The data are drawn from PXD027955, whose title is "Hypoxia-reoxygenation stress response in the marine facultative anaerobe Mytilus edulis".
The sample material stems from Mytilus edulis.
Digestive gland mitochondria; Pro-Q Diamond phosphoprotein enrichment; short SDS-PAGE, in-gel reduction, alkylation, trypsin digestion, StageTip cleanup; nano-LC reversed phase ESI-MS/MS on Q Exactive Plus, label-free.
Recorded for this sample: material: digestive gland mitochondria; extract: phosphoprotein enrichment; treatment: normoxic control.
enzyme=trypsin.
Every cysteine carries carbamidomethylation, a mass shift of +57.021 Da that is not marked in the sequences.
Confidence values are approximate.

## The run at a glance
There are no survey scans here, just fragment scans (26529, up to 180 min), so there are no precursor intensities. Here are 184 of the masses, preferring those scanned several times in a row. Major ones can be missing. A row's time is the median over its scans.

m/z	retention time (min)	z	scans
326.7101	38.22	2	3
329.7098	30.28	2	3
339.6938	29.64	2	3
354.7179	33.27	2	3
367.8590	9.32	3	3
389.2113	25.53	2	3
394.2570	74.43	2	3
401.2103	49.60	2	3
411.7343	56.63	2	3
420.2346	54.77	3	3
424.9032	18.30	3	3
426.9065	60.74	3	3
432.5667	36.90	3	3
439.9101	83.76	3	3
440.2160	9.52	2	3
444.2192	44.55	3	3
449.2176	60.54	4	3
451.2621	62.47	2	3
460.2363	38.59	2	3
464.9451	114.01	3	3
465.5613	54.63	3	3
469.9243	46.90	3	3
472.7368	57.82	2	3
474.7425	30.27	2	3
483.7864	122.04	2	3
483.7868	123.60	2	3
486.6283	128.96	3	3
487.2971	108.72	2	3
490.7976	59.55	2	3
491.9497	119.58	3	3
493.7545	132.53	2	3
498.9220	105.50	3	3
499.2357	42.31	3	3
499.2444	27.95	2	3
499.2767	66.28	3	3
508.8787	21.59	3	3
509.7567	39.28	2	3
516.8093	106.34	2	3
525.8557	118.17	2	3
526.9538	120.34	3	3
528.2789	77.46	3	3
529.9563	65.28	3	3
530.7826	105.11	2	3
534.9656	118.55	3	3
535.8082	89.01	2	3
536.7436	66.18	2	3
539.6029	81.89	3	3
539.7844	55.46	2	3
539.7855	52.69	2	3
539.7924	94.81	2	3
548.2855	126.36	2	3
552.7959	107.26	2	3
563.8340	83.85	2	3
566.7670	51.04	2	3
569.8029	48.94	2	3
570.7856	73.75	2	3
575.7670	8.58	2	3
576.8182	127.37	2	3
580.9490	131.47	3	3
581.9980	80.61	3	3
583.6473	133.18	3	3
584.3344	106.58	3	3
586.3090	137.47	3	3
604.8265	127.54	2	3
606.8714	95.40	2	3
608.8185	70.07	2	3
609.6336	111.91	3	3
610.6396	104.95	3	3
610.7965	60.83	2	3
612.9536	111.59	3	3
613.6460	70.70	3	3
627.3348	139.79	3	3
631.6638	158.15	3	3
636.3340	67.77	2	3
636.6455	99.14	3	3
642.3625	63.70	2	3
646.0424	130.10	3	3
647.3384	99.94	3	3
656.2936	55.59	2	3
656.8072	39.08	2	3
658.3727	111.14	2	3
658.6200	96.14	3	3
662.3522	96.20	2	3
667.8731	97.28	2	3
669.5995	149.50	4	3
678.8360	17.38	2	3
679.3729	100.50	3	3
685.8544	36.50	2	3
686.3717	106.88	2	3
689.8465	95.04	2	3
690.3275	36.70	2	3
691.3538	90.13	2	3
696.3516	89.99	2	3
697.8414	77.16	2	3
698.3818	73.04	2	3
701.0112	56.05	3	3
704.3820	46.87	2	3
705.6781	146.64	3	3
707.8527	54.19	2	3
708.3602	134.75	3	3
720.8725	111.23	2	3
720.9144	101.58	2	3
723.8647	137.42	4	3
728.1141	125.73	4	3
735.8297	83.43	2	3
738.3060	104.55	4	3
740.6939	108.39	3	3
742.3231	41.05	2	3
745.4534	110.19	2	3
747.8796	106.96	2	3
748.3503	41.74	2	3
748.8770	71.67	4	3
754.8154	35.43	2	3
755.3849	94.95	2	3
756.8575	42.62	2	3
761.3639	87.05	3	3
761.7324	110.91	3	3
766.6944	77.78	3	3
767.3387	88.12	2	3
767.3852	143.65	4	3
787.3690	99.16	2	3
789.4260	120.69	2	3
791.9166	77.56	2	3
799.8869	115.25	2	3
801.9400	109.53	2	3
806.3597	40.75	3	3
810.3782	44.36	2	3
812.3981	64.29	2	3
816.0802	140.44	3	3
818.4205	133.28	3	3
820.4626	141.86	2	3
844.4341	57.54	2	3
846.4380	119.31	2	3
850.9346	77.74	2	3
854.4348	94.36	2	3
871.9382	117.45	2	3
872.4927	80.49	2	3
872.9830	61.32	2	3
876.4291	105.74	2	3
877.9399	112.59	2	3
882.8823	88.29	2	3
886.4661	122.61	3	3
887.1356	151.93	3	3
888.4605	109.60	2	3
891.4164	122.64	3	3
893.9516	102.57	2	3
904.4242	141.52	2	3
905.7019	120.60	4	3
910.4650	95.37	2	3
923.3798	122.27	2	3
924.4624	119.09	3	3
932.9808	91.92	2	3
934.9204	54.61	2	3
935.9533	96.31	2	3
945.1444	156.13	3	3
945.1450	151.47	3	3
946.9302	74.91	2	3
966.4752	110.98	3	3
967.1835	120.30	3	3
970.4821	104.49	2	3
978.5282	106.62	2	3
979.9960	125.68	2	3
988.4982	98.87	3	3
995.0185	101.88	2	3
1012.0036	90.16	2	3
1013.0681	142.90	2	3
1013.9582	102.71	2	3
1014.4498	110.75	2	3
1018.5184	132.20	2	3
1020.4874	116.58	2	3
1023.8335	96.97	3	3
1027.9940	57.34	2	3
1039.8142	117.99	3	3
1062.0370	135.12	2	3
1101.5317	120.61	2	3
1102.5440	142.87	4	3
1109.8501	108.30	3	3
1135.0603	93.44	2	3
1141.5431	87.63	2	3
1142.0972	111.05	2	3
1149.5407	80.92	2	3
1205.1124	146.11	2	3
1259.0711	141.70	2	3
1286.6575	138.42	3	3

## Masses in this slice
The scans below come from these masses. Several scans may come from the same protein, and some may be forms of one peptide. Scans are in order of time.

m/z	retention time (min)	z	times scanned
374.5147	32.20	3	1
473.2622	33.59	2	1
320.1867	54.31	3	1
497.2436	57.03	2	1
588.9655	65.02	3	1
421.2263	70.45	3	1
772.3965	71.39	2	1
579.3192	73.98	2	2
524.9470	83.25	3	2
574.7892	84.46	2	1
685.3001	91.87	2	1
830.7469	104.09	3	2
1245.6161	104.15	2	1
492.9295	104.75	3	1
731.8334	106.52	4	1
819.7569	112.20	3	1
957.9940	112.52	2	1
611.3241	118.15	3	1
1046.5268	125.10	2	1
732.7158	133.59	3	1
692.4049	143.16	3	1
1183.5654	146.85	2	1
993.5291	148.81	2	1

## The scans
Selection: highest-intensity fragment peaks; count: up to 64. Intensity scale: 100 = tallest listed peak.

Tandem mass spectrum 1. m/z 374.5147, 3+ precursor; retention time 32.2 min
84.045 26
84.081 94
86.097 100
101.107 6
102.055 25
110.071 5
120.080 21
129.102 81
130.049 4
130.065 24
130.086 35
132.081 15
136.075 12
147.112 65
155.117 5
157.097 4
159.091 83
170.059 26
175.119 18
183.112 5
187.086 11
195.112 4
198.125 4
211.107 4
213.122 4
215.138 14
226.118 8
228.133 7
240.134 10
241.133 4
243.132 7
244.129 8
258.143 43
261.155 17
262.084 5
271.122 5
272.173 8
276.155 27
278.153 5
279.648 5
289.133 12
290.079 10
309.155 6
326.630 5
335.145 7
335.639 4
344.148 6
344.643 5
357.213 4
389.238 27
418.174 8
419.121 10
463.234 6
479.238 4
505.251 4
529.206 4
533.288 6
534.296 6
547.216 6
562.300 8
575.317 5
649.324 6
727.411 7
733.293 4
Candidate: KCEEWIEK
Reliability: 0.99
Protein: Transmembrane protein 143 (MEDL_32206, A0A8S3SL11)
Assignments:
84.045 26 E-18 immonium
84.081 94 K-17 immonium
86.097 100 L/I immonium
101.107 6 a1
102.055 25 E immonium
110.071 5 n/a
120.080 21 n/a
129.102 81 y1-18
130.049 4 n/a
130.065 24 n/a
130.086 35 y1-17
132.081 15 n/a
136.075 12 n/a
147.112 65 y1
155.117 5 n/a
157.097 4 n/a
159.091 83 W immonium
170.059 26 n/a
175.119 18 n/a
183.112 5 n/a
187.086 11 n/a
195.112 4 n/a
198.125 4 n/a
211.107 4 n/a
213.122 4 n/a
215.138 14 int(IE-28)
226.118 8 n/a
228.133 7 n/a
240.134 10 n/a
241.133 4 n/a
243.132 7 int(IE)
244.129 8 n/a
258.143 43 y2-18
261.155 17 n/a
262.084 5 int(CE-28)
271.122 5 b2-18
272.173 8 n/a
276.155 27 y2
278.153 5 n/a
279.648 5 y4-17^2+
289.133 12 b2
290.079 10 int(CE)
309.155 6 n/a
326.630 5 n/a
335.145 7 n/a
335.639 4 n/a
344.148 6 n/a
344.643 5 n/a
357.213 4 n/a
389.238 27 y3
418.174 8 b3
419.121 10 int(CEE)
463.234 6 n/a
479.238 4 n/a
505.251 4 n/a
529.206 4 b4-18
533.288 6 n/a
534.296 6 n/a
547.216 6 b4
562.300 8 n/a
575.317 5 y4
649.324 6 n/a
727.411 7 n/a
733.293 4 b5

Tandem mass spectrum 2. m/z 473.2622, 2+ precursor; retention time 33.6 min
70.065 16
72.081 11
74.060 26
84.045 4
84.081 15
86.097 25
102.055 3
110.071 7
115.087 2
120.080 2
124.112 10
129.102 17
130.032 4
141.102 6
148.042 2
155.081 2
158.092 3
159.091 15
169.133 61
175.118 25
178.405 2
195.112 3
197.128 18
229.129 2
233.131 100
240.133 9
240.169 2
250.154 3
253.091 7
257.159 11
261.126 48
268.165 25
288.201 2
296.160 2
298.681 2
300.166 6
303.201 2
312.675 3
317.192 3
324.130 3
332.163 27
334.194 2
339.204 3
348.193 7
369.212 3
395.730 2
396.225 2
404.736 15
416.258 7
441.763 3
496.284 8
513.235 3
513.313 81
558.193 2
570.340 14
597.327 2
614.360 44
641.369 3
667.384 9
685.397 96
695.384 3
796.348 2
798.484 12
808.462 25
Candidate: unknown

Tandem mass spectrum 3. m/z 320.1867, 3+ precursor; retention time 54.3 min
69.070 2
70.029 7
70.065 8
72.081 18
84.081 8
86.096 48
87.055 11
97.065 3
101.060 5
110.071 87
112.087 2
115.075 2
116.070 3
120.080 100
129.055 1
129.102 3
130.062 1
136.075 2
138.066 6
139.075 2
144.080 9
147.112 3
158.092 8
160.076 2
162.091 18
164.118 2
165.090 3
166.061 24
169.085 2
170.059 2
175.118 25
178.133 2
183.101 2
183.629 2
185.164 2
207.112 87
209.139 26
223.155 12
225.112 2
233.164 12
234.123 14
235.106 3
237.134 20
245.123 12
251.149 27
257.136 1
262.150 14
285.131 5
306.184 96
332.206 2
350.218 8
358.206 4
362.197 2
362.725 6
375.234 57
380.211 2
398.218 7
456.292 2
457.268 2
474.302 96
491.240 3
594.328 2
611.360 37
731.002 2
Candidate: SFIHVLSR
Reliability: 0.99
Protein: Uncharacterized protein (MEDL_43342, A0A8S3T9G0)
Assignments:
69.070 2 n/a
70.029 7 n/a
70.065 8 n/a
72.081 18 V immonium
84.081 8 n/a
86.096 48 L/I immonium
87.055 11 n/a
97.065 3 n/a
101.060 5 n/a
110.071 87 H immonium
112.087 2 R-17 immonium
115.075 2 n/a
116.070 3 n/a
120.080 100 F immonium
129.055 1 n/a
129.102 3 n/a
130.062 1 n/a
136.075 2 n/a
138.066 6 n/a
139.075 2 n/a
144.080 9 n/a
147.112 3 n/a
158.092 8 y1-17
160.076 2 n/a
162.091 18 n/a
164.118 2 n/a
165.090 3 n/a
166.061 24 n/a
169.085 2 n/a
170.059 2 n/a
175.118 25 y1
178.133 2 n/a
183.101 2 n/a
183.629 2 n/a
185.164 2 n/a
207.112 87 a2
209.139 26 int(HV-28)
223.155 12 int(IH-28)
225.112 2 n/a
233.164 12 n/a
234.123 14 b4-18^2+
235.106 3 b2
237.134 20 int(HV)
245.123 12 y2-17
251.149 27 int(IH)
257.136 1 n/a
262.150 14 y2
285.131 5 n/a
306.184 96 y5^2+
332.206 2 n/a
350.218 8 int(IHV)
358.206 4 y3-17
362.197 2 n/a
362.725 6 y6^2+
375.234 57 y3
380.211 2 n/a
398.218 7 int(FIH)
456.292 2 y4-18
457.268 2 n/a
474.302 96 y4
491.240 3 n/a
594.328 2 y5-17
611.360 37 y5
731.002 2 n/a

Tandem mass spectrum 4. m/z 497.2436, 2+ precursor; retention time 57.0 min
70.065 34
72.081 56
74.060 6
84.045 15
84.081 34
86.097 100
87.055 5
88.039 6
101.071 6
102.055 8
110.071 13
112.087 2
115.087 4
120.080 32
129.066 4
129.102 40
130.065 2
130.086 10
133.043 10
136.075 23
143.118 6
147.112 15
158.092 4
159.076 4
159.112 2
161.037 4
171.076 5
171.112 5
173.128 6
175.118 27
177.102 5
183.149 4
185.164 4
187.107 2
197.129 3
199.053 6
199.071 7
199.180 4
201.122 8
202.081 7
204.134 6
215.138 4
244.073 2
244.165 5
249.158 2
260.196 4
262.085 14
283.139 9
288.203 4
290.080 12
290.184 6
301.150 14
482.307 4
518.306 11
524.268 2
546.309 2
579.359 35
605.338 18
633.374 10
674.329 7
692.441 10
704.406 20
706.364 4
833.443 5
Candidate: CEVSPFVR
Reliability: 0.99
Protein: ANKRD50 (MEDL_17266, A0A8S3R145)
Assignments:
70.065 34 P immonium
72.081 56 V immonium
74.060 6 n/a
84.045 15 E-18 immonium
84.081 34 n/a
86.097 100 n/a
87.055 5 n/a
88.039 6 n/a
101.071 6 n/a
102.055 8 E immonium
110.071 13 n/a
112.087 2 R-17 immonium
115.087 4 n/a
120.080 32 F immonium
129.066 4 n/a
129.102 40 n/a
130.065 2 n/a
130.086 10 n/a
133.043 10 a1
136.075 23 n/a
143.118 6 n/a
147.112 15 n/a
158.092 4 y1-17
159.076 4 n/a
159.112 2 n/a
161.037 4 n/a
171.076 5 n/a
171.112 5 n/a
173.128 6 n/a
175.118 27 y1
177.102 5 n/a
183.149 4 n/a
185.164 4 n/a
187.107 2 n/a
197.129 3 n/a
199.053 6 n/a
199.071 7 n/a
199.180 4 n/a
201.122 8 n/a
202.081 7 n/a
204.134 6 n/a
215.138 4 n/a
244.073 2 n/a
244.165 5 n/a
249.158 2 n/a
260.196 4 n/a
262.085 14 a2
283.139 9 n/a
288.203 4 n/a
290.080 12 b2
290.184 6 n/a
301.150 14 n/a
482.307 4 n/a
518.306 11 y4
524.268 2 n/a
546.309 2 n/a
579.359 35 n/a
605.338 18 y5
633.374 10 n/a
674.329 7 n/a
692.441 10 n/a
704.406 20 y6
706.364 4 n/a
833.443 5 y7

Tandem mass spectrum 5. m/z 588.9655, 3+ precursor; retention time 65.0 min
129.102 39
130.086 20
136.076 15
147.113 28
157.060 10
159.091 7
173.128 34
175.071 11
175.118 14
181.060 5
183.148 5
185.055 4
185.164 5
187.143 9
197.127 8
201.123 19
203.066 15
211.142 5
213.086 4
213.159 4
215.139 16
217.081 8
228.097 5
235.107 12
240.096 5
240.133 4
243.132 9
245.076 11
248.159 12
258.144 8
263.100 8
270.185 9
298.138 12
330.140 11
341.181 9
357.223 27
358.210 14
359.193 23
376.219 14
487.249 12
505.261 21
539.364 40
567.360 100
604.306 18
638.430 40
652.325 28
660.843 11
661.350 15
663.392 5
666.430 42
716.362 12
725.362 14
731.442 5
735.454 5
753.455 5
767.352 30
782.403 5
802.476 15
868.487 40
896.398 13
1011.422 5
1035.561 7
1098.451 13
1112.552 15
Candidate: DSIEIGDKEDRFNVK
Reliability: 0.98
Protein: Tyrosine-protein kinase receptor (MEDL_21678, A0A8S3RKK3)
Assignments:
129.102 39 y1-18
130.086 20 y1-17
136.076 15 n/a
147.113 28 y1
157.060 10 n/a
159.091 7 n/a
173.128 34 n/a
175.071 11 a2
175.118 14 n/a
181.060 5 n/a
183.148 5 n/a
185.055 4 b2-18
185.164 5 n/a
187.143 9 n/a
197.127 8 n/a
201.123 19 n/a
203.066 15 b2
211.142 5 n/a
213.086 4 n/a
213.159 4 n/a
215.139 16 n/a
217.081 8 n/a
228.097 5 n/a
235.107 12 n/a
240.096 5 n/a
240.133 4 n/a
243.132 9 n/a
245.076 11 n/a
248.159 12 n/a
258.144 8 n/a
263.100 8 n/a
270.185 9 n/a
298.138 12 b3-18
330.140 11 n/a
341.181 9 n/a
357.223 27 n/a
358.210 14 n/a
359.193 23 n/a
376.219 14 n/a
487.249 12 n/a
505.261 21 n/a
539.364 40 n/a
567.360 100 n/a
604.306 18 y10^2+
638.430 40 n/a
652.325 28 n/a
660.843 11 y11^2+
661.350 15 y11^2+ iso1
663.392 5 y5
666.430 42 n/a
716.362 12 y12-18^2+
725.362 14 y12^2+
731.442 5 n/a
735.454 5 n/a
753.455 5 n/a
767.352 30 n/a
782.403 5 n/a
802.476 15 n/a
868.487 40 n/a
896.398 13 n/a
1011.422 5 n/a
1035.561 7 y8
1098.451 13 n/a
1112.552 15 n/a
Probably co-isolated: TVRPLVSDEDFEQTK (3+, m/z 588.63): b2 201.123, y2 248.159, b3 357.223, y3 376.219, y4 505.261, b5 567.360, y5 652.325, b6 666.430, b7 753.455, y6 767.352, b8 868.487, y7 896.398, y8 1011.422, y9 1098.451, b10 1112.552

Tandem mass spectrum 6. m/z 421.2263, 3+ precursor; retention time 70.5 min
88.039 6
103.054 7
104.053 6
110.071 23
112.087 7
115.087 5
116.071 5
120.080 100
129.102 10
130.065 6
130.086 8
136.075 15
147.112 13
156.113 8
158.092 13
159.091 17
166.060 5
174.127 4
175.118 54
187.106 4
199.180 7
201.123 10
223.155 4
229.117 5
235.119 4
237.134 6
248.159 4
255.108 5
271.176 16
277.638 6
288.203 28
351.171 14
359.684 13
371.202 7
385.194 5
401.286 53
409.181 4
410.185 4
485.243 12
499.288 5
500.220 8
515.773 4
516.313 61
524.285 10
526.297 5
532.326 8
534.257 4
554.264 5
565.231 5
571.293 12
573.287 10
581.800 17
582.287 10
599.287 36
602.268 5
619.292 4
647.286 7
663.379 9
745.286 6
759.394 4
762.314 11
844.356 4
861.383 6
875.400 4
Candidate: VDRNNFDILR
Reliability: 0.99
Protein: Transmembrane protein 143 (MEDL_32206, A0A8S3SL11)
Assignments:
88.039 6 D immonium
103.054 7 n/a
104.053 6 n/a
110.071 23 n/a
112.087 7 R-17 immonium
115.087 5 n/a
116.071 5 n/a
120.080 100 F immonium
129.102 10 n/a
130.065 6 n/a
130.086 8 n/a
136.075 15 n/a
147.112 13 n/a
156.113 8 n/a
158.092 13 y1-17
159.091 17 n/a
166.060 5 n/a
174.127 4 n/a
175.118 54 y1
187.106 4 a2
199.180 7 n/a
201.123 10 int(DI-28)
223.155 4 n/a
229.117 5 int(DI)
235.119 4 n/a
237.134 6 n/a
248.159 4 n/a
255.108 5 n/a
271.176 16 y2-17
277.638 6 n/a
288.203 28 y2
351.171 14 n/a
359.684 13 n/a
371.202 7 b3
385.194 5 int(RNN)
401.286 53 y3
409.181 4 n/a
410.185 4 n/a
485.243 12 b4
499.288 5 y4-17
500.220 8 int(DRNN)
515.773 4 y8-17^2+
516.313 61 y4
524.285 10 y8^2+
526.297 5 n/a
532.326 8 n/a
534.257 4 n/a
554.264 5 n/a
565.231 5 n/a
571.293 12 a5
573.287 10 y9-17^2+
581.800 17 y9^2+
582.287 10 n/a
599.287 36 b5
602.268 5 n/a
619.292 4 n/a
647.286 7 n/a
663.379 9 y5
745.286 6 n/a
759.394 4 n/a
762.314 11 n/a
844.356 4 b7-17
861.383 6 b7
875.400 4 n/a

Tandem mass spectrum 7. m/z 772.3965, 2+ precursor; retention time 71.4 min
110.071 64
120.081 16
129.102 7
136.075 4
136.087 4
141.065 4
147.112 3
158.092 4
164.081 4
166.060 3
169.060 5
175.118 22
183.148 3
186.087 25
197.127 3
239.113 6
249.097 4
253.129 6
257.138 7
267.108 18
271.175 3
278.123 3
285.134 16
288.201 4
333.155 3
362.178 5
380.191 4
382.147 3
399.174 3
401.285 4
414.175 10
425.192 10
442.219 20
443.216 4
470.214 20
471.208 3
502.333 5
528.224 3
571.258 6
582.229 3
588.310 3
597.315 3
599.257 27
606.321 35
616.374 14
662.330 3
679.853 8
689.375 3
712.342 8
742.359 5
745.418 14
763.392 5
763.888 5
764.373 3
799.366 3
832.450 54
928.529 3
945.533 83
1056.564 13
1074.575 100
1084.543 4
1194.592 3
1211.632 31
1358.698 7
Candidate: ANFHELSENTLIR
Reliability: 0.99
Protein: Transmembrane protein 143 (MEDL_32206, A0A8S3SL11)
Assignments:
110.071 64 H immonium
120.081 16 F immonium
129.102 7 n/a
136.075 4 n/a
136.087 4 n/a
141.065 4 n/a
147.112 3 n/a
158.092 4 a2
164.081 4 n/a
166.060 3 n/a
169.060 5 b2-17
175.118 22 y1
183.148 3 n/a
186.087 25 b2
197.127 3 n/a
239.113 6 int(HE-28)
249.097 4 int(HE-18)
253.129 6 n/a
257.138 7 int(FH-28)
267.108 18 int(HE)
271.175 3 y2-17
278.123 3 n/a
285.134 16 int(FH)
288.201 4 y2
333.155 3 b3
362.178 5 n/a
380.191 4 int(HEL)
382.147 3 n/a
399.174 3 int(NFH)
401.285 4 y3
414.175 10 int(FHE)
425.192 10 n/a
442.219 20 a4
443.216 4 n/a
470.214 20 b4
471.208 3 n/a
502.333 5 y4
528.224 3 n/a
571.258 6 a5
582.229 3 b5-17
588.310 3 n/a
597.315 3 y10-18^2+
599.257 27 b5
606.321 35 y10^2+
616.374 14 y5
662.330 3 n/a
679.853 8 y11^2+
689.375 3 n/a
712.342 8 b6
742.359 5 n/a
745.418 14 y6
763.392 5 prec-18^2+
763.888 5 prec-17^2+
764.373 3 n/a
799.366 3 b7
832.450 54 y7
928.529 3 n/a
945.533 83 y8
1056.564 13 y9-18
1074.575 100 y9
1084.543 4 n/a
1194.592 3 n/a
1211.632 31 y10
1358.698 7 y11

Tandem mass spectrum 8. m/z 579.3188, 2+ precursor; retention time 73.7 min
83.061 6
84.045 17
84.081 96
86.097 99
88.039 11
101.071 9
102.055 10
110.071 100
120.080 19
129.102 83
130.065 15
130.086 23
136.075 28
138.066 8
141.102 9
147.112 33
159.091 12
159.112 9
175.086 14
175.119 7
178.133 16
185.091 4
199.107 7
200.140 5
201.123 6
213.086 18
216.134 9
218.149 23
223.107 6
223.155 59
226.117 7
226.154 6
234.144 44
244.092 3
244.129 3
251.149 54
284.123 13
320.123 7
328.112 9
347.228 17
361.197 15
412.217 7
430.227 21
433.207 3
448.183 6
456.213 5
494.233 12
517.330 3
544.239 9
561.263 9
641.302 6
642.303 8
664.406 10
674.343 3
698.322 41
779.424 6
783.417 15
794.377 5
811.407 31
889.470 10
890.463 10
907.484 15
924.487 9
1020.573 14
Candidate: HLQDFGILSK
Reliability: 0.99
Protein: Transmembrane protein 143 (MEDL_32206, A0A8S3SL11)
Assignments:
83.061 6 n/a
84.045 17 Q-17 immonium
84.081 96 K-17 immonium
86.097 99 L/I immonium
88.039 11 D immonium
101.071 9 Q immonium
102.055 10 n/a
110.071 100 H immonium
120.080 19 F immonium
129.102 83 y1-18
130.065 15 n/a
130.086 23 y1-17
136.075 28 n/a
138.066 8 n/a
141.102 9 n/a
147.112 33 y1
159.091 12 n/a
159.112 9 n/a
175.086 14 n/a
175.119 7 n/a
178.133 16 n/a
185.091 4 n/a
199.107 7 n/a
200.140 5 n/a
201.123 6 int(LS)
213.086 18 n/a
216.134 9 y2-18
218.149 23 n/a
223.107 6 n/a
223.155 59 a2
226.117 7 n/a
226.154 6 n/a
234.144 44 y2
244.092 3 int(QD)
244.129 3 n/a
251.149 54 b2
284.123 13 n/a
320.123 7 int(DFG)
328.112 9 n/a
347.228 17 y3
361.197 15 b3-18
412.217 7 n/a
430.227 21 n/a
433.207 3 int(DFGI)
448.183 6 int(QDFG)
456.213 5 n/a
494.233 12 b4
517.330 3 y5
544.239 9 n/a
561.263 9 n/a
641.302 6 b5
642.303 8 n/a
664.406 10 y6
674.343 3 n/a
698.322 41 b6
779.424 6 y7
783.417 15 a7
794.377 5 b7-17
811.407 31 b7
889.470 10 y8-18
890.463 10 y8-17
907.484 15 y8
924.487 9 b8
1020.573 14 y9

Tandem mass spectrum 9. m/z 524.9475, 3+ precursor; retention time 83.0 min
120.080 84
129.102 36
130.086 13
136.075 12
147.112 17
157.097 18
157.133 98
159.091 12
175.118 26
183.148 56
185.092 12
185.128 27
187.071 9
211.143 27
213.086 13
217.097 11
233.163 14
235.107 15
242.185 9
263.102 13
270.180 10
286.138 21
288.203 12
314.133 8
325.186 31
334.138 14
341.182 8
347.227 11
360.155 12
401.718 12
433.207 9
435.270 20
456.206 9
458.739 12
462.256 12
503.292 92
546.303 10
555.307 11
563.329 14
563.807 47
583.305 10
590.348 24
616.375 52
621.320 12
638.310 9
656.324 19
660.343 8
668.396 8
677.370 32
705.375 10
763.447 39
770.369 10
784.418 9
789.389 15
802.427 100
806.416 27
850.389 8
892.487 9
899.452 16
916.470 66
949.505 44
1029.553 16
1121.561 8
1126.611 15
Candidate: ALFDPINPDKDTVK
Reliability: 0.99
Protein: Transmembrane protein 143 (MEDL_32206, A0A8S3SL11)
Assignments:
120.080 84 F immonium
129.102 36 y1-18
130.086 13 y1-17
136.075 12 n/a
147.112 17 y1
157.097 18 n/a
157.133 98 a2
159.091 12 n/a
175.118 26 n/a
183.148 56 int(PI-28)
185.092 12 int(DP-28)
185.128 27 b2
187.071 9 n/a
211.143 27 int(PI)
213.086 13 int(DP)
217.097 11 n/a
233.163 14 n/a
235.107 15 int(FD-28)
242.185 9 n/a
263.102 13 int(FD)
270.180 10 n/a
286.138 21 n/a
288.203 12 n/a
314.133 8 n/a
325.186 31 int(PIN)
334.138 14 n/a
341.182 8 int(PDK)
347.227 11 y3
360.155 12 int(FDP)
401.718 12 y7^2+
433.207 9 n/a
435.270 20 n/a
456.206 9 int(PDKD)
458.739 12 y8^2+
462.256 12 y4
503.292 92 n/a
546.303 10 n/a
555.307 11 n/a
563.329 14 n/a
563.807 47 y10^2+
583.305 10 n/a
590.348 24 y5
616.375 52 n/a
621.320 12 y11^2+
638.310 9 n/a
656.324 19 int(PDKDTV)
660.343 8 n/a
668.396 8 n/a
677.370 32 n/a
705.375 10 y6
763.447 39 n/a
770.369 10 n/a
784.418 9 y7-18
789.389 15 n/a
802.427 100 y7
806.416 27 n/a
850.389 8 n/a
892.487 9 n/a
899.452 16 n/a
916.470 66 y8
949.505 44 n/a
1029.553 16 y9
1121.561 8 n/a
1126.611 15 y10

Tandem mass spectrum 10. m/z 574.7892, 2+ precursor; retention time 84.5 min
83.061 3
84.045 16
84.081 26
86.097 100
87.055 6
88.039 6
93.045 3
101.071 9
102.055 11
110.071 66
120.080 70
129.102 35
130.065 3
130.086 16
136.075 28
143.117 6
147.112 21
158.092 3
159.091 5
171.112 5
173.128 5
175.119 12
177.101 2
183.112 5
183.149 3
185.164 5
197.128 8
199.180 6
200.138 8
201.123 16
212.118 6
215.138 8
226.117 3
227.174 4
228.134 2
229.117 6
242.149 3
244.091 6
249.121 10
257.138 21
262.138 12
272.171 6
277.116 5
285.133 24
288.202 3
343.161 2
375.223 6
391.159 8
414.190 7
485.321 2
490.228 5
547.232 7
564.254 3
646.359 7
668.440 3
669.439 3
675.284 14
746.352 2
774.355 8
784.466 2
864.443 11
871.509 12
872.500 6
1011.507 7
Candidate: HFFDQVLDK
Reliability: 0.99
Protein: EXOC1 (MEDL_20366, A0A8S3RHU5)
Assignments:
83.061 3 n/a
84.045 16 Q-17 immonium
84.081 26 K-17 immonium
86.097 100 L/I immonium
87.055 6 n/a
88.039 6 D immonium
93.045 3 n/a
101.071 9 Q immonium
102.055 11 n/a
110.071 66 H immonium
120.080 70 F immonium
129.102 35 y1-18
130.065 3 n/a
130.086 16 y1-17
136.075 28 n/a
143.117 6 n/a
147.112 21 y1
158.092 3 n/a
159.091 5 n/a
171.112 5 n/a
173.128 5 n/a
175.119 12 n/a
177.101 2 n/a
183.112 5 n/a
183.149 3 n/a
185.164 5 n/a
197.128 8 n/a
199.180 6 n/a
200.138 8 int(QV-28)
201.123 16 int(LD-28)
212.118 6 n/a
215.138 8 n/a
226.117 3 n/a
227.174 4 n/a
228.134 2 int(QV)
229.117 6 int(LD)
242.149 3 n/a
244.091 6 int(DQ)
249.121 10 n/a
257.138 21 a2
262.138 12 y2
272.171 6 n/a
277.116 5 n/a
285.133 24 b2
288.202 3 n/a
343.161 2 int(DQV)
375.223 6 y3
391.159 8 int(FDQ)
414.190 7 b3-18
485.321 2 n/a
490.228 5 int(FDQV)
547.232 7 b4
564.254 3 n/a
646.359 7 n/a
668.440 3 n/a
669.439 3 n/a
675.284 14 b5
746.352 2 n/a
774.355 8 b6
784.466 2 n/a
864.443 11 y7
871.509 12 n/a
872.500 6 n/a
1011.507 7 y8

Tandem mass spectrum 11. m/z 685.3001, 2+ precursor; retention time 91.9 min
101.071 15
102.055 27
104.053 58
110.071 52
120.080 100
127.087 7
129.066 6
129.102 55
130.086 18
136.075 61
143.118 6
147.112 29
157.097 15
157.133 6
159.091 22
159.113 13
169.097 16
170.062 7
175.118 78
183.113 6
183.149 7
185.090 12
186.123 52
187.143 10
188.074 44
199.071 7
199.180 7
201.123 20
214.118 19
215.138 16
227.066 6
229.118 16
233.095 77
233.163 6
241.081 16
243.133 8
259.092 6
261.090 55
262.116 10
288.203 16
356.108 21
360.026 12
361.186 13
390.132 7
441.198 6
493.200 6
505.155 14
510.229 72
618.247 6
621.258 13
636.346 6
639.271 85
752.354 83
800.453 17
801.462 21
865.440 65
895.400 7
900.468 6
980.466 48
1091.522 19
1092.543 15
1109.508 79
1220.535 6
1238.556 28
Candidate: MEEDLLEGYDR
Reliability: 0.99
Protein: Transmembrane protein 143 (MEDL_32206, A0A8S3SL11)
Assignments:
101.071 15 n/a
102.055 27 E immonium
104.053 58 M immonium
110.071 52 n/a
120.080 100 n/a
127.087 7 n/a
129.066 6 n/a
129.102 55 n/a
130.086 18 n/a
136.075 61 Y immonium
143.118 6 n/a
147.112 29 n/a
157.097 15 n/a
157.133 6 n/a
159.091 22 n/a
159.113 13 n/a
169.097 16 n/a
170.062 7 n/a
175.118 78 y1
183.113 6 n/a
183.149 7 n/a
185.090 12 n/a
186.123 52 n/a
187.143 10 n/a
188.074 44 n/a
199.071 7 n/a
199.180 7 n/a
201.123 20 int(DL-28)
214.118 19 n/a
215.138 16 int(LE-28)
227.066 6 n/a
229.118 16 int(DL)
233.095 77 a2
233.163 6 n/a
241.081 16 int(EE-18)
243.133 8 int(LE)
259.092 6 int(EE)
261.090 55 b2
262.116 10 n/a
288.203 16 n/a
356.108 21 n/a
360.026 12 n/a
361.186 13 n/a
390.132 7 b3
441.198 6 n/a
493.200 6 y4-17
505.155 14 b4
510.229 72 y4
618.247 6 b5
621.258 13 y5-18
636.346 6 n/a
639.271 85 y5
752.354 83 y6
800.453 17 n/a
801.462 21 n/a
865.440 65 y7
895.400 7 n/a
900.468 6 n/a
980.466 48 y8
1091.522 19 n/a
1092.543 15 n/a
1109.508 79 y9
1220.535 6 y10-18
1238.556 28 y10

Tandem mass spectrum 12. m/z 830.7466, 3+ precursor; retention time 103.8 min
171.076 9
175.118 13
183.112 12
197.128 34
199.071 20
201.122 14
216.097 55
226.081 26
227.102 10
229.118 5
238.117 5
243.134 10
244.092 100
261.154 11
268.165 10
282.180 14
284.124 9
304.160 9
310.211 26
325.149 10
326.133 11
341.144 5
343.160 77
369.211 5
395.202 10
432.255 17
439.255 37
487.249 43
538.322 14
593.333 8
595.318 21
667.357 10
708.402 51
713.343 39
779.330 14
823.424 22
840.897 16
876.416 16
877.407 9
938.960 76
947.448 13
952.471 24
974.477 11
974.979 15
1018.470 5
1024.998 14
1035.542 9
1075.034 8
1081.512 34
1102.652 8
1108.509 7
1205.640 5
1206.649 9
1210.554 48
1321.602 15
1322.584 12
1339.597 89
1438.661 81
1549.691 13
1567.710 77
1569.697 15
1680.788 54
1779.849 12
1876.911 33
Candidate: NEVVTAPVLEVEEEEDLYKER
Reliability: 0.99
Protein: Transmembrane protein 143 (MEDL_32206, A0A8S3SL11)
Assignments:
171.076 9 n/a
175.118 13 y1
183.112 12 int(VT-18)
197.128 34 int(PV)
199.071 20 n/a
201.122 14 int(VT)
216.097 55 a2
226.081 26 b2-18
227.102 10 n/a
229.118 5 int(EV)
238.117 5 n/a
243.134 10 int(LE)
244.092 100 b2
261.154 11 n/a
268.165 10 int(APV)
282.180 14 n/a
284.124 9 n/a
304.160 9 y2
310.211 26 int(PVL)
325.149 10 b3-18
326.133 11 b3-17
341.144 5 n/a
343.160 77 b3
369.211 5 int(VTAP)
395.202 10 n/a
432.255 17 y3
439.255 37 int(PVLE)
487.249 43 n/a
538.322 14 int(PVLEV)
593.333 8 n/a
595.318 21 y4
667.357 10 n/a
708.402 51 y5
713.343 39 n/a
779.330 14 n/a
823.424 22 y6
840.897 16 y13^2+
876.416 16 n/a
877.407 9 n/a
938.960 76 y15^2+
947.448 13 n/a
952.471 24 y7
974.477 11 y16^2+
974.979 15 y16^2+ iso1
1018.470 5 n/a
1024.998 14 y17^2+
1035.542 9 b10-17
1075.034 8 n/a
1081.512 34 y8
1102.652 8 n/a
1108.509 7 n/a
1205.640 5 n/a
1206.649 9 n/a
1210.554 48 y9
1321.602 15 n/a
1322.584 12 n/a
1339.597 89 y10
1438.661 81 y11
1549.691 13 y12-18
1567.710 77 y12
1569.697 15 n/a
1680.788 54 y13
1779.849 12 y14
1876.911 33 y15

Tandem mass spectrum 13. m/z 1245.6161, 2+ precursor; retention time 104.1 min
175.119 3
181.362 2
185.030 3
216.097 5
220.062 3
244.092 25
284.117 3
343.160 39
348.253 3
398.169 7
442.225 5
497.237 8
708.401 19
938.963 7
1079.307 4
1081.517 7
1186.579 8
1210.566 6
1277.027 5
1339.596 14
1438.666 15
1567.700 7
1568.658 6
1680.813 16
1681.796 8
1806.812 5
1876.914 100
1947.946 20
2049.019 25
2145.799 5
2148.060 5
Same neutral mass as scan 12, at another charge and at about the same time. Shared peaks include that scan's y8, y9, y10, y11, y12, y13, y15 and y15^2+.
Candidate: NEVVTAPVLEVEEEEDLYKER
Reliability: 0.99
Protein: Transmembrane protein 143 (MEDL_32206, A0A8S3SL11)
Assignments:
175.119 3 y1
181.362 2 n/a
185.030 3 n/a
216.097 5 a2
220.062 3 n/a
244.092 25 b2
284.117 3 n/a
343.160 39 b3
348.253 3 n/a
398.169 7 n/a
442.225 5 b4
497.237 8 n/a
708.401 19 y5
938.963 7 y15^2+
1079.307 4 n/a
1081.517 7 y8
1186.579 8 n/a
1210.566 6 y9
1277.027 5 n/a
1339.596 14 y10
1438.666 15 y11
1567.700 7 y12
1568.658 6 n/a
1680.813 16 y13
1681.796 8 n/a
1806.812 5 n/a
1876.914 100 y15
1947.946 20 y16
2049.019 25 y17
2145.799 5 n/a
2148.060 5 y18

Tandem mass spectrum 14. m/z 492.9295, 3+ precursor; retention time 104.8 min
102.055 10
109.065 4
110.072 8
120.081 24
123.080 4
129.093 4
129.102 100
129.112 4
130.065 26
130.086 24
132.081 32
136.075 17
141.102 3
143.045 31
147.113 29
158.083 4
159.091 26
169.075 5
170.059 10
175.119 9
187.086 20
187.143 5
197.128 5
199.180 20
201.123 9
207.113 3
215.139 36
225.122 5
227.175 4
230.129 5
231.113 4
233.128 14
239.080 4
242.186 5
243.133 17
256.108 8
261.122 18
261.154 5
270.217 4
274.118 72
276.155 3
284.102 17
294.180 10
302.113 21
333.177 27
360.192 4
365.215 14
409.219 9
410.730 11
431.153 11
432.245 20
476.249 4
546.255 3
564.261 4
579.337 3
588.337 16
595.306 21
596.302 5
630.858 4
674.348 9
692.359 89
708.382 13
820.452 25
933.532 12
Candidate: DWELIKPYVGEK
Reliability: 0.99
Protein: TMOD (MEDL_14474, A0A8S3QS36)
Assignments:
102.055 10 E immonium
109.065 4 n/a
110.072 8 n/a
120.081 24 n/a
123.080 4 n/a
129.093 4 n/a
129.102 100 y1-18
129.112 4 n/a
130.065 26 n/a
130.086 24 y1-17
132.081 32 n/a
136.075 17 Y immonium
141.102 3 n/a
143.045 31 n/a
147.113 29 y1
158.083 4 n/a
159.091 26 W immonium
169.075 5 n/a
170.059 10 n/a
175.119 9 n/a
187.086 20 n/a
187.143 5 n/a
197.128 5 n/a
199.180 20 int(LI-28)
201.123 9 n/a
207.113 3 n/a
215.139 36 int(EL-28)
225.122 5 int(EL-18)
227.175 4 int(LI)
230.129 5 n/a
231.113 4 n/a
233.128 14 int(PY-28)
239.080 4 n/a
242.186 5 int(IK)
243.133 17 int(EL)
256.108 8 n/a
261.122 18 int(PY)
261.154 5 n/a
270.217 4 n/a
274.118 72 a2
276.155 3 y2
284.102 17 b2-18
294.180 10 n/a
302.113 21 b2
333.177 27 y3
360.192 4 int(PYV)
365.215 14 n/a
409.219 9 n/a
410.730 11 y7^2+
431.153 11 b3
432.245 20 y4
476.249 4 n/a
546.255 3 int(PYVGE)
564.261 4 n/a
579.337 3 y10-18^2+
588.337 16 y10^2+
595.306 21 y5
596.302 5 n/a
630.858 4 n/a
674.348 9 y6-18
692.359 89 y6
708.382 13 n/a
820.452 25 y7
933.532 12 y8

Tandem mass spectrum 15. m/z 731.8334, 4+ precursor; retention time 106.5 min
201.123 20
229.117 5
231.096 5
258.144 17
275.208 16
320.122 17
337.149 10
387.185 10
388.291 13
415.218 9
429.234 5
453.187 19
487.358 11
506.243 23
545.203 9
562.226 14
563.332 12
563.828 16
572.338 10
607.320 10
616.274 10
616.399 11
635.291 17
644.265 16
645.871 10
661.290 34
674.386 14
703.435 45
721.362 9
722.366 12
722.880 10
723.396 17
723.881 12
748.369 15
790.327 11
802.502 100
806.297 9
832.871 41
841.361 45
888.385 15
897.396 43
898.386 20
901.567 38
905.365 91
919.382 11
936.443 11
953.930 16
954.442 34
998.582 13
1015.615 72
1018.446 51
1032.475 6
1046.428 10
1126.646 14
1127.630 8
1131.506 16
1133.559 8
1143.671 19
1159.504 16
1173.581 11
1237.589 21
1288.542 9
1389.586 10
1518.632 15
Candidate: VERM[Oxidation]EEDLLEGYDRDYFLETEEK
Reliability: 0.99
Protein: Transmembrane protein 143 (MEDL_32206, A0A8S3SL11)
Assignments:
201.123 20 a2
229.117 5 b2
231.096 5 n/a
258.144 17 y2-18
275.208 16 n/a
320.122 17 n/a
337.149 10 n/a
387.185 10 y3-18
388.291 13 n/a
415.218 9 n/a
429.234 5 n/a
453.187 19 b7^2+
487.358 11 n/a
506.243 23 y4
545.203 9 n/a
562.226 14 int(ERM[Oxidation]E)
563.332 12 n/a
563.828 16 n/a
572.338 10 n/a
607.320 10 n/a
616.274 10 n/a
616.399 11 n/a
635.291 17 y5
644.265 16 b5-17
645.871 10 n/a
661.290 34 b5
674.386 14 n/a
703.435 45 n/a
721.362 9 n/a
722.366 12 n/a
722.880 10 n/a
723.396 17 n/a
723.881 12 n/a
748.369 15 y6
790.327 11 b6
802.502 100 n/a
806.297 9 n/a
832.871 41 y13^2+
841.361 45 b7-64
888.385 15 y14-18^2+
897.396 43 y14^2+
898.386 20 n/a
901.567 38 n/a
905.365 91 b7
919.382 11 n/a
936.443 11 n/a
953.930 16 y15^2+
954.442 34 b8-64
998.582 13 n/a
1015.615 72 n/a
1018.446 51 b8
1032.475 6 n/a
1046.428 10 n/a
1126.646 14 n/a
1127.630 8 n/a
1131.506 16 n/a
1133.559 8 n/a
1143.671 19 n/a
1159.504 16 n/a
1173.581 11 n/a
1237.589 21 n/a
1288.542 9 n/a
1389.586 10 b22^2+
1518.632 15 n/a

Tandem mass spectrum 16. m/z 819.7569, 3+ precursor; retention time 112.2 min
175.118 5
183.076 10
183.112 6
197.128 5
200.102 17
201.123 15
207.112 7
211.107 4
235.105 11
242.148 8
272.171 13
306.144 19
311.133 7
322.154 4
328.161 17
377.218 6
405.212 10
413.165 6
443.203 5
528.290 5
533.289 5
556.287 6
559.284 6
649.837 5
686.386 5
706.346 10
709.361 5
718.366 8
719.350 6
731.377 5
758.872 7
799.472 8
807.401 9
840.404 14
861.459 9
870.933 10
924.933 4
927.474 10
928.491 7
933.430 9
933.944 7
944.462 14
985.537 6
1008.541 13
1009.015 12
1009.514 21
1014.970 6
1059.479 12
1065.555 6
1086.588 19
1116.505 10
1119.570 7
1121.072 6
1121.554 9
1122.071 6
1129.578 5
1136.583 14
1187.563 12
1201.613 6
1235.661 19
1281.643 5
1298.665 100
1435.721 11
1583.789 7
Candidate: AQQLYLSAFHPDTGELQNVIGR
Reliability: 0.99
Protein: SFXN2 (MEDL_33785, A0A8S3SHW7)
Assignments:
175.118 5 y1
183.076 10 b2-17
183.112 6 int(LS-18)
197.128 5 n/a
200.102 17 b2
201.123 15 int(LS)
207.112 7 n/a
211.107 4 n/a
235.105 11 n/a
242.148 8 int(QL)
272.171 13 n/a
306.144 19 int(SAF)
311.133 7 b3-17
322.154 4 n/a
328.161 17 b3
377.218 6 n/a
405.212 10 int(QLY)
413.165 6 n/a
443.203 5 int(SAFH)
528.290 5 n/a
533.289 5 n/a
556.287 6 n/a
559.284 6 n/a
649.837 5 y12^2+
686.386 5 y6
706.346 10 n/a
709.361 5 y13-18^2+
718.366 8 y13^2+
719.350 6 n/a
731.377 5 n/a
758.872 7 n/a
799.472 8 y7
807.401 9 n/a
840.404 14 n/a
861.459 9 n/a
870.933 10 y16^2+
924.933 4 n/a
927.474 10 y17^2+
928.491 7 n/a
933.430 9 n/a
933.944 7 n/a
944.462 14 n/a
985.537 6 y9
1008.541 13 n/a
1009.015 12 y18^2+
1009.514 21 y18^2+ iso1
1014.970 6 n/a
1059.479 12 n/a
1065.555 6 y19^2+
1086.588 19 y10
1116.505 10 n/a
1119.570 7 n/a
1121.072 6 y20-17^2+
1121.554 9 n/a
1122.071 6 n/a
1129.578 5 y20^2+
1136.583 14 n/a
1187.563 12 n/a
1201.613 6 y11
1235.661 19 n/a
1281.643 5 y12-17
1298.665 100 y12
1435.721 11 y13
1583.789 7 n/a

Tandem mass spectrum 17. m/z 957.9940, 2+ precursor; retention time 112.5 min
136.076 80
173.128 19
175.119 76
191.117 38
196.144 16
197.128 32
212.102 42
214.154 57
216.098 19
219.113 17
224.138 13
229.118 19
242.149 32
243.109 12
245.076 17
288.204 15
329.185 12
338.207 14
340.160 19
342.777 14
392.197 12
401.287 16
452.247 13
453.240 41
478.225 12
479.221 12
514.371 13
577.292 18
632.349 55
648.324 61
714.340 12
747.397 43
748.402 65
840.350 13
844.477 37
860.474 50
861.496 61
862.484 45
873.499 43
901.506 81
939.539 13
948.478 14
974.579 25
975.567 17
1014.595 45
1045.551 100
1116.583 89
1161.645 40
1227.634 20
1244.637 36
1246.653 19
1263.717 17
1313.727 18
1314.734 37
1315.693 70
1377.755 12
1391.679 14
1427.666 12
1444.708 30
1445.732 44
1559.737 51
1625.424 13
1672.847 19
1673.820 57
Candidate: TVSSYN[Deamidated]TFLGSQDLILR
Reliability: 0.90
Protein: Uncharacterized protein (MEDL_43342, A0A8S3T9G0)
Assignments:
136.076 80 Y immonium
173.128 19 a2
175.119 76 y1
191.117 38 n/a
196.144 16 n/a
197.128 32 n/a
212.102 42 n/a
214.154 57 n/a
216.098 19 n/a
219.113 17 n/a
224.138 13 n/a
229.118 19 n/a
242.149 32 n/a
243.109 12 n/a
245.076 17 n/a
288.204 15 y2
329.185 12 n/a
338.207 14 n/a
340.160 19 n/a
342.777 14 n/a
392.197 12 n/a
401.287 16 y3
452.247 13 n/a
453.240 41 n/a
478.225 12 n/a
479.221 12 n/a
514.371 13 y4
577.292 18 n/a
632.349 55 n/a
648.324 61 n/a
714.340 12 n/a
747.397 43 n/a
748.402 65 n/a
840.350 13 n/a
844.477 37 y7
860.474 50 n/a
861.496 61 n/a
862.484 45 n/a
873.499 43 n/a
901.506 81 y8
939.539 13 n/a
948.478 14 n/a
974.579 25 n/a
975.567 17 n/a
1014.595 45 y9
1045.551 100 n/a
1116.583 89 n/a
1161.645 40 y10
1227.634 20 n/a
1244.637 36 n/a
1246.653 19 n/a
1263.717 17 n/a
1313.727 18 n/a
1314.734 37 n/a
1315.693 70 n/a
1377.755 12 y12
1391.679 14 n/a
1427.666 12 n/a
1444.708 30 n/a
1445.732 44 n/a
1559.737 51 n/a
1625.424 13 n/a
1672.847 19 n/a
1673.820 57 n/a

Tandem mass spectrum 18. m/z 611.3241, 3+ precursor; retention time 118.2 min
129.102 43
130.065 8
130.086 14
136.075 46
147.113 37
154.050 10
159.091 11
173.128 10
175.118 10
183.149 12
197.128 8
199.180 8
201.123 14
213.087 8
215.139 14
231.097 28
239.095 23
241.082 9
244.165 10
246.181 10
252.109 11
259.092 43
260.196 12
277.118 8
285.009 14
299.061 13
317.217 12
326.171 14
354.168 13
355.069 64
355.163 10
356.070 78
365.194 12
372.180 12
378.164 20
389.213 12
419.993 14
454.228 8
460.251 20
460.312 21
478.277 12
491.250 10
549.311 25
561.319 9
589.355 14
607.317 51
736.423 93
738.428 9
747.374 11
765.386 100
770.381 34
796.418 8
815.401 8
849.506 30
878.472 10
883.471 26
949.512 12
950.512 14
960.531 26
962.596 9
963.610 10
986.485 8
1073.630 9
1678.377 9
Candidate: HNILATDLALYFANQK
Reliability: 0.90
Protein: Phosphodiesterase (MEDL_56174, A0A8S3UDW2)
Assignments:
129.102 43 y1-18
130.065 8 n/a
130.086 14 y1-17
136.075 46 Y immonium
147.113 37 y1
154.050 10 n/a
159.091 11 n/a
173.128 10 n/a
175.118 10 n/a
183.149 12 n/a
197.128 8 n/a
199.180 8 n/a
201.123 14 n/a
213.087 8 n/a
215.139 14 n/a
231.097 28 n/a
239.095 23 n/a
241.082 9 n/a
244.165 10 n/a
246.181 10 n/a
252.109 11 b2
259.092 43 n/a
260.196 12 n/a
277.118 8 n/a
285.009 14 n/a
299.061 13 n/a
317.217 12 n/a
326.171 14 n/a
354.168 13 n/a
355.069 64 n/a
355.163 10 n/a
356.070 78 n/a
365.194 12 b3
372.180 12 n/a
378.164 20 n/a
389.213 12 y3
419.993 14 n/a
454.228 8 n/a
460.251 20 y4
460.312 21 n/a
478.277 12 b4
491.250 10 n/a
549.311 25 b5
561.319 9 n/a
589.355 14 n/a
607.317 51 y5
736.423 93 n/a
738.428 9 n/a
747.374 11 b7-18
765.386 100 b7
770.381 34 y6
796.418 8 n/a
815.401 8 n/a
849.506 30 n/a
878.472 10 b8
883.471 26 y7
949.512 12 b9
950.512 14 b9 iso1
960.531 26 n/a
962.596 9 n/a
963.610 10 n/a
986.485 8 n/a
1073.630 9 n/a
1678.377 9 n/a
Probably co-isolated: EELIFETLVK (2+, m/z 610.84): y2 246.181, b2 259.092, y4 460.312, y5 589.355, y6 736.423, y7 849.506, y8 962.596

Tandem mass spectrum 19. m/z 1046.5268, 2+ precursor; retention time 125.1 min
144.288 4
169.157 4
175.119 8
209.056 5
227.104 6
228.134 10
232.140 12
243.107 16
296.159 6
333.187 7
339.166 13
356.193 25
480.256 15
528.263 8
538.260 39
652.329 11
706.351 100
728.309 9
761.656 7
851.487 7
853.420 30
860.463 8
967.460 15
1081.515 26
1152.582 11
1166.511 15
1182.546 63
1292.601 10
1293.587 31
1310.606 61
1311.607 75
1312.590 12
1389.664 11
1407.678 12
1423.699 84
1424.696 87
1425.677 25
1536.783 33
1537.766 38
Candidate: EALNQLLQTNNFPEFTGR
Reliability: 0.99
Protein: GLT1 (MEDL_12459, A0A8S3QLV1)
Assignments:
144.288 4 n/a
169.157 4 n/a
175.119 8 y1
209.056 5 n/a
227.104 6 int(PE)
228.134 10 int(LN)
232.140 12 y2
243.107 16 int(NQ)
296.159 6 b3-18
333.187 7 y3
339.166 13 n/a
356.193 25 int(LNQ)
480.256 15 y4
528.263 8 n/a
538.260 39 b5-18
652.329 11 b6-17
706.351 100 y6
728.309 9 n/a
761.656 7 n/a
851.487 7 n/a
853.420 30 y7
860.463 8 n/a
967.460 15 y8
1081.515 26 y9
1152.582 11 n/a
1166.511 15 n/a
1182.546 63 y10
1292.601 10 y11-18
1293.587 31 y11-17
1310.606 61 y11
1311.607 75 y11 iso1
1312.590 12 n/a
1389.664 11 n/a
1407.678 12 n/a
1423.699 84 y12
1424.696 87 y12 iso1
1425.677 25 n/a
1536.783 33 y13
1537.766 38 n/a

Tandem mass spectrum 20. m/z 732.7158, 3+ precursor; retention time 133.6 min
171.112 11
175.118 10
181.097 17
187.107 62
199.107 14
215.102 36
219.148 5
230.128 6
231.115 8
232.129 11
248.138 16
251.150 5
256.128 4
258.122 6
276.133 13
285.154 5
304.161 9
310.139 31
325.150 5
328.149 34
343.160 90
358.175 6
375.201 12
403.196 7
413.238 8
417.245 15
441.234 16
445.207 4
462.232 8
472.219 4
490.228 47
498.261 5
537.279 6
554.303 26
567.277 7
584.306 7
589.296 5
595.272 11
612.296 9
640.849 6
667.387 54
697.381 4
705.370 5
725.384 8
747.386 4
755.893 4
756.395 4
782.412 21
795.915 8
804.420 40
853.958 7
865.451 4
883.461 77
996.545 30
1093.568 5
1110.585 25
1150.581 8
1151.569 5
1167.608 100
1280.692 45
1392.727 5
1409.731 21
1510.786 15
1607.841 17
Candidate: DVQFVPTELGNITDLHLER
Reliability: 0.99
Protein: Transmembrane protein 143 (MEDL_32206, A0A8S3SL11)
Assignments:
171.112 11 int(LG)
175.118 10 y1
181.097 17 int(PT-18)
187.107 62 a2
199.107 14 int(PT)
215.102 36 b2
219.148 5 n/a
230.128 6 n/a
231.115 8 n/a
232.129 11 n/a
248.138 16 int(QF-28)
251.150 5 int(LH)
256.128 4 n/a
258.122 6 n/a
276.133 13 int(QF)
285.154 5 int(LGN)
304.161 9 y2
310.139 31 int(PTE-18)
325.150 5 b3-18
328.149 34 int(PTE)
343.160 90 b3
358.175 6 n/a
375.201 12 int(VQF)
403.196 7 n/a
413.238 8 n/a
417.245 15 y3
441.234 16 int(PTEL)
445.207 4 n/a
462.232 8 a4
472.219 4 b4-18
490.228 47 b4
498.261 5 n/a
537.279 6 y4-17
554.303 26 y4
567.277 7 n/a
584.306 7 y10^2+
589.296 5 b5
595.272 11 n/a
612.296 9 int(PTELGN)
640.849 6 y11^2+
667.387 54 y5
697.381 4 n/a
705.370 5 y12^2+
725.384 8 n/a
747.386 4 y13-17^2+
755.893 4 y13^2+
756.395 4 y13^2+ iso1
782.412 21 y6
795.915 8 n/a
804.420 40 y14^2+
853.958 7 y15^2+
865.451 4 y7-18
883.461 77 y7
996.545 30 y8
1093.568 5 y9-17
1110.585 25 y9
1150.581 8 y10-17
1151.569 5 n/a
1167.608 100 y10
1280.692 45 y11
1392.727 5 n/a
1409.731 21 y12
1510.786 15 y13
1607.841 17 y14

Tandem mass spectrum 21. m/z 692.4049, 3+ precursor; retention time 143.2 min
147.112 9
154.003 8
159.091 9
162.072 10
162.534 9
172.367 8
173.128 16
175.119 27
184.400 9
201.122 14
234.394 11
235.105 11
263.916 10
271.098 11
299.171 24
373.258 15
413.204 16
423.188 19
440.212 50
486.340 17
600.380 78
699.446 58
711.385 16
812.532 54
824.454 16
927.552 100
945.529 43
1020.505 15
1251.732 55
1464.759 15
Candidate: IQGLNGQLPNLDLVNLVVR
Reliability: 0.99
Protein: GAA1 (MEDL_49204, A0A8S3U3S2)
Assignments:
147.112 9 n/a
154.003 8 n/a
159.091 9 n/a
162.072 10 n/a
162.534 9 n/a
172.367 8 n/a
173.128 16 n/a
175.119 27 y1
184.400 9 n/a
201.122 14 n/a
234.394 11 n/a
235.105 11 n/a
263.916 10 n/a
271.098 11 n/a
299.171 24 b3
373.258 15 y3
413.204 16 n/a
423.188 19 n/a
440.212 50 int(PNLD)
486.340 17 y4
600.380 78 y5
699.446 58 y6
711.385 16 b7
812.532 54 y7
824.454 16 b8
927.552 100 y8
945.529 43 n/a
1020.505 15 n/a
1251.732 55 y11
1464.759 15 n/a

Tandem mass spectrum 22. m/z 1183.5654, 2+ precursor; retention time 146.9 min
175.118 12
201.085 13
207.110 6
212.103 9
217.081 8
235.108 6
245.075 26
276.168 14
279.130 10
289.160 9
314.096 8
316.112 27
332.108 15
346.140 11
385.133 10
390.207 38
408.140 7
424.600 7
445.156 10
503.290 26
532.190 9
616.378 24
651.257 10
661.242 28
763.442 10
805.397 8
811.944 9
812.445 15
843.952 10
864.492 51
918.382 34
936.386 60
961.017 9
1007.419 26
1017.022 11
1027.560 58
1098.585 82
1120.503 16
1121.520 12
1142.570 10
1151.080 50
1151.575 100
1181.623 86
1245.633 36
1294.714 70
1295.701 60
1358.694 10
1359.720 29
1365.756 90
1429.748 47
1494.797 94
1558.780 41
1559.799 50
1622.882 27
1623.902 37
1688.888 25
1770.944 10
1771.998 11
Candidate: AEDESFKEALM[Oxidation]AYTFLLTNR as its M+1 isotope
Reliability: 0.90
Protein: Transmembrane protein 143 (MEDL_32206, A0A8S3SL11)
Assignments:
175.118 12 y1
201.085 13 b2
207.110 6 int(SF-28)
212.103 9 n/a
217.081 8 int(ES)
235.108 6 int(SF)
245.075 26 int(ED)
276.168 14 int(FK)
279.130 10 n/a
289.160 9 y2
314.096 8 int(DES-18)
316.112 27 b3
332.108 15 int(DES)
346.140 11 n/a
385.133 10 n/a
390.207 38 y3
408.140 7 n/a
424.600 7 n/a
445.156 10 b4
503.290 26 y4
532.190 9 b5
616.378 24 y5
651.257 10 n/a
661.242 28 b6-18
763.442 10 y6
805.397 8 n/a
811.944 9 y14-64^2+
812.445 15 y14-64^2+ iso1
843.952 10 y14^2+
864.492 51 y7
918.382 34 b8-18
936.386 60 b8
961.017 9 n/a
1007.419 26 b9
1017.022 11 y17-17^2+
1027.560 58 y8
1098.585 82 y9
1120.503 16 b10
1121.520 12 n/a
1142.570 10 n/a
1151.080 50 n/a
1151.575 100 n/a
1181.623 86 y10-64
1245.633 36 y10
1294.714 70 y11-64
1295.701 60 n/a
1358.694 10 y11
1359.720 29 n/a
1365.756 90 n/a
1429.748 47 y12
1494.797 94 n/a
1558.780 41 y13
1559.799 50 n/a
1622.882 27 y14-64
1623.902 37 n/a
1688.888 25 n/a
1770.944 10 n/a
1771.998 11 n/a

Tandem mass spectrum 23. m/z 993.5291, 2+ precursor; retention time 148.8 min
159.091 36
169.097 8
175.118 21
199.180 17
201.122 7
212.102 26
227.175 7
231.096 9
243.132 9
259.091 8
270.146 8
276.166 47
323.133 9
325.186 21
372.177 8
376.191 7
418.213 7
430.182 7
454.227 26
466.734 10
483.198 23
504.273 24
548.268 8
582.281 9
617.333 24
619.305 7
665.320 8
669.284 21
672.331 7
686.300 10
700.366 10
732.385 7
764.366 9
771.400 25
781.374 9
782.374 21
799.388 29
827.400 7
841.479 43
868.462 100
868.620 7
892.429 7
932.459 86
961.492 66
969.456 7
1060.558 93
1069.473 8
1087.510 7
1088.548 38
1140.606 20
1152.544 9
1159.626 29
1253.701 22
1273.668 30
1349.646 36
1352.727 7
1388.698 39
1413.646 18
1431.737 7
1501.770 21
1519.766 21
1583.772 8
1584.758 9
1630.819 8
Candidate: LLEELDNVVTQLDLDTR
Reliability: 0.90
Protein: EXOC1 (MEDL_20366, A0A8S3RHU5)
Assignments:
159.091 36 n/a
169.097 8 n/a
175.118 21 y1
199.180 17 a2
201.122 7 n/a
212.102 26 n/a
227.175 7 b2
231.096 9 n/a
243.132 9 n/a
259.091 8 n/a
270.146 8 n/a
276.166 47 y2
323.133 9 n/a
325.186 21 n/a
372.177 8 int(LEE)
376.191 7 n/a
418.213 7 n/a
430.182 7 n/a
454.227 26 n/a
466.734 10 n/a
483.198 23 n/a
504.273 24 y4
548.268 8 n/a
582.281 9 n/a
617.333 24 n/a
619.305 7 y5
665.320 8 n/a
669.284 21 n/a
672.331 7 n/a
686.300 10 n/a
700.366 10 n/a
732.385 7 y6
764.366 9 n/a
771.400 25 n/a
781.374 9 n/a
782.374 21 n/a
799.388 29 n/a
827.400 7 n/a
841.479 43 n/a
868.462 100 n/a
868.620 7 n/a
892.429 7 n/a
932.459 86 n/a
961.492 66 y8
969.456 7 n/a
1060.558 93 y9
1069.473 8 n/a
1087.510 7 n/a
1088.548 38 n/a
1140.606 20 n/a
1152.544 9 n/a
1159.626 29 y10
1253.701 22 n/a
1273.668 30 y11
1349.646 36 n/a
1352.727 7 n/a
1388.698 39 y12
1413.646 18 n/a
1431.737 7 n/a
1501.770 21 y13
1519.766 21 n/a
1583.772 8 n/a
1584.758 9 n/a
1630.819 8 y14

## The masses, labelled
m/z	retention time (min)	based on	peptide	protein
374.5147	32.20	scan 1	KCEEWIEK	Transmembrane protein 143 (A0A8S3SL11)
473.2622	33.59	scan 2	no label	-
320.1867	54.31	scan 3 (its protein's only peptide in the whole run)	SFIHVLSR	Uncharacterized protein (A0A8S3T9G0) (rests on one peptide)
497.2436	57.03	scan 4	CEVSPFVR	ANKRD50 (A0A8S3R145)
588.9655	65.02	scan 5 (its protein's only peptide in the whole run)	DSIEIGDKEDRFNVK	Tyrosine-protein kinase receptor (A0A8S3RKK3) (rests on one peptide)
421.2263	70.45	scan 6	VDRNNFDILR	Transmembrane protein 143 (A0A8S3SL11)
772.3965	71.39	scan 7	ANFHELSENTLIR	Transmembrane protein 143 (A0A8S3SL11)
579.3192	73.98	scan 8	HLQDFGILSK	Transmembrane protein 143 (A0A8S3SL11)
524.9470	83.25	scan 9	ALFDPINPDKDTVK	Transmembrane protein 143 (A0A8S3SL11)
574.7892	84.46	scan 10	HFFDQVLDK	EXOC1 (A0A8S3RHU5)
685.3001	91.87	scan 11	MEEDLLEGYDR	Transmembrane protein 143 (A0A8S3SL11)
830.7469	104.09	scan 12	NEVVTAPVLEVEEEEDLYKER	Transmembrane protein 143 (A0A8S3SL11)
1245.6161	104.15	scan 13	NEVVTAPVLEVEEEEDLYKER	Transmembrane protein 143 (A0A8S3SL11)
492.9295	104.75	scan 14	DWELIKPYVGEK	TMOD (A0A8S3QS36)
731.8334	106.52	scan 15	VERM[Oxidation]EEDLLEGYDRDYFLETEEK	Transmembrane protein 143 (A0A8S3SL11)
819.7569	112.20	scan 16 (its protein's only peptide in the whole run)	AQQLYLSAFHPDTGELQNVIGR	SFXN2 (A0A8S3SHW7) (rests on one peptide)
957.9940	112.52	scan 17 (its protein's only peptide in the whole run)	TVSSYN[Deamidated]TFLGSQDLILR	Uncharacterized protein (A0A8S3T9G0) (rests on one peptide)
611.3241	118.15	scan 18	HNILATDLALYFANQK	Phosphodiesterase (A0A8S3UDW2)
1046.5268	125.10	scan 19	EALNQLLQTNNFPEFTGR	GLT1 (A0A8S3QLV1)
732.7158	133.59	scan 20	DVQFVPTELGNITDLHLER	Transmembrane protein 143 (A0A8S3SL11)
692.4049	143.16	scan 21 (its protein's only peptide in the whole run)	IQGLNGQLPNLDLVNLVVR	GAA1 (A0A8S3U3S2) (rests on one peptide)
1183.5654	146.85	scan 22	AEDESFKEALM[Oxidation]AYTFLLTNR as its M+1 isotope	Transmembrane protein 143 (A0A8S3SL11)
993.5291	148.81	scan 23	LLEELDNVVTQLDLDTR	EXOC1 (A0A8S3RHU5)

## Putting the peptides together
- Scans 1, 6, 7, 8, 9, 11, 12, 13, 15, 20 and 22: 10 peptides of Transmembrane protein 143 (MEDL_32206, A0A8S3SL11). These scans cover residues 57-77, 129-142, 169-181, 196-205, 366-385, 393-419, 435-444 and 469-491 of its 505 residues.
- Scans 3 and 17: 2 peptides of Uncharacterized protein (MEDL_43342, A0A8S3T9G0). These scans cover residues 35-42 and 330-346 of its 356 residues.
- Scans 10 and 23: 2 peptides of EXOC1 (MEDL_20366, A0A8S3RHU5). These scans cover residues 303-319 and 525-533 of its 591 residues.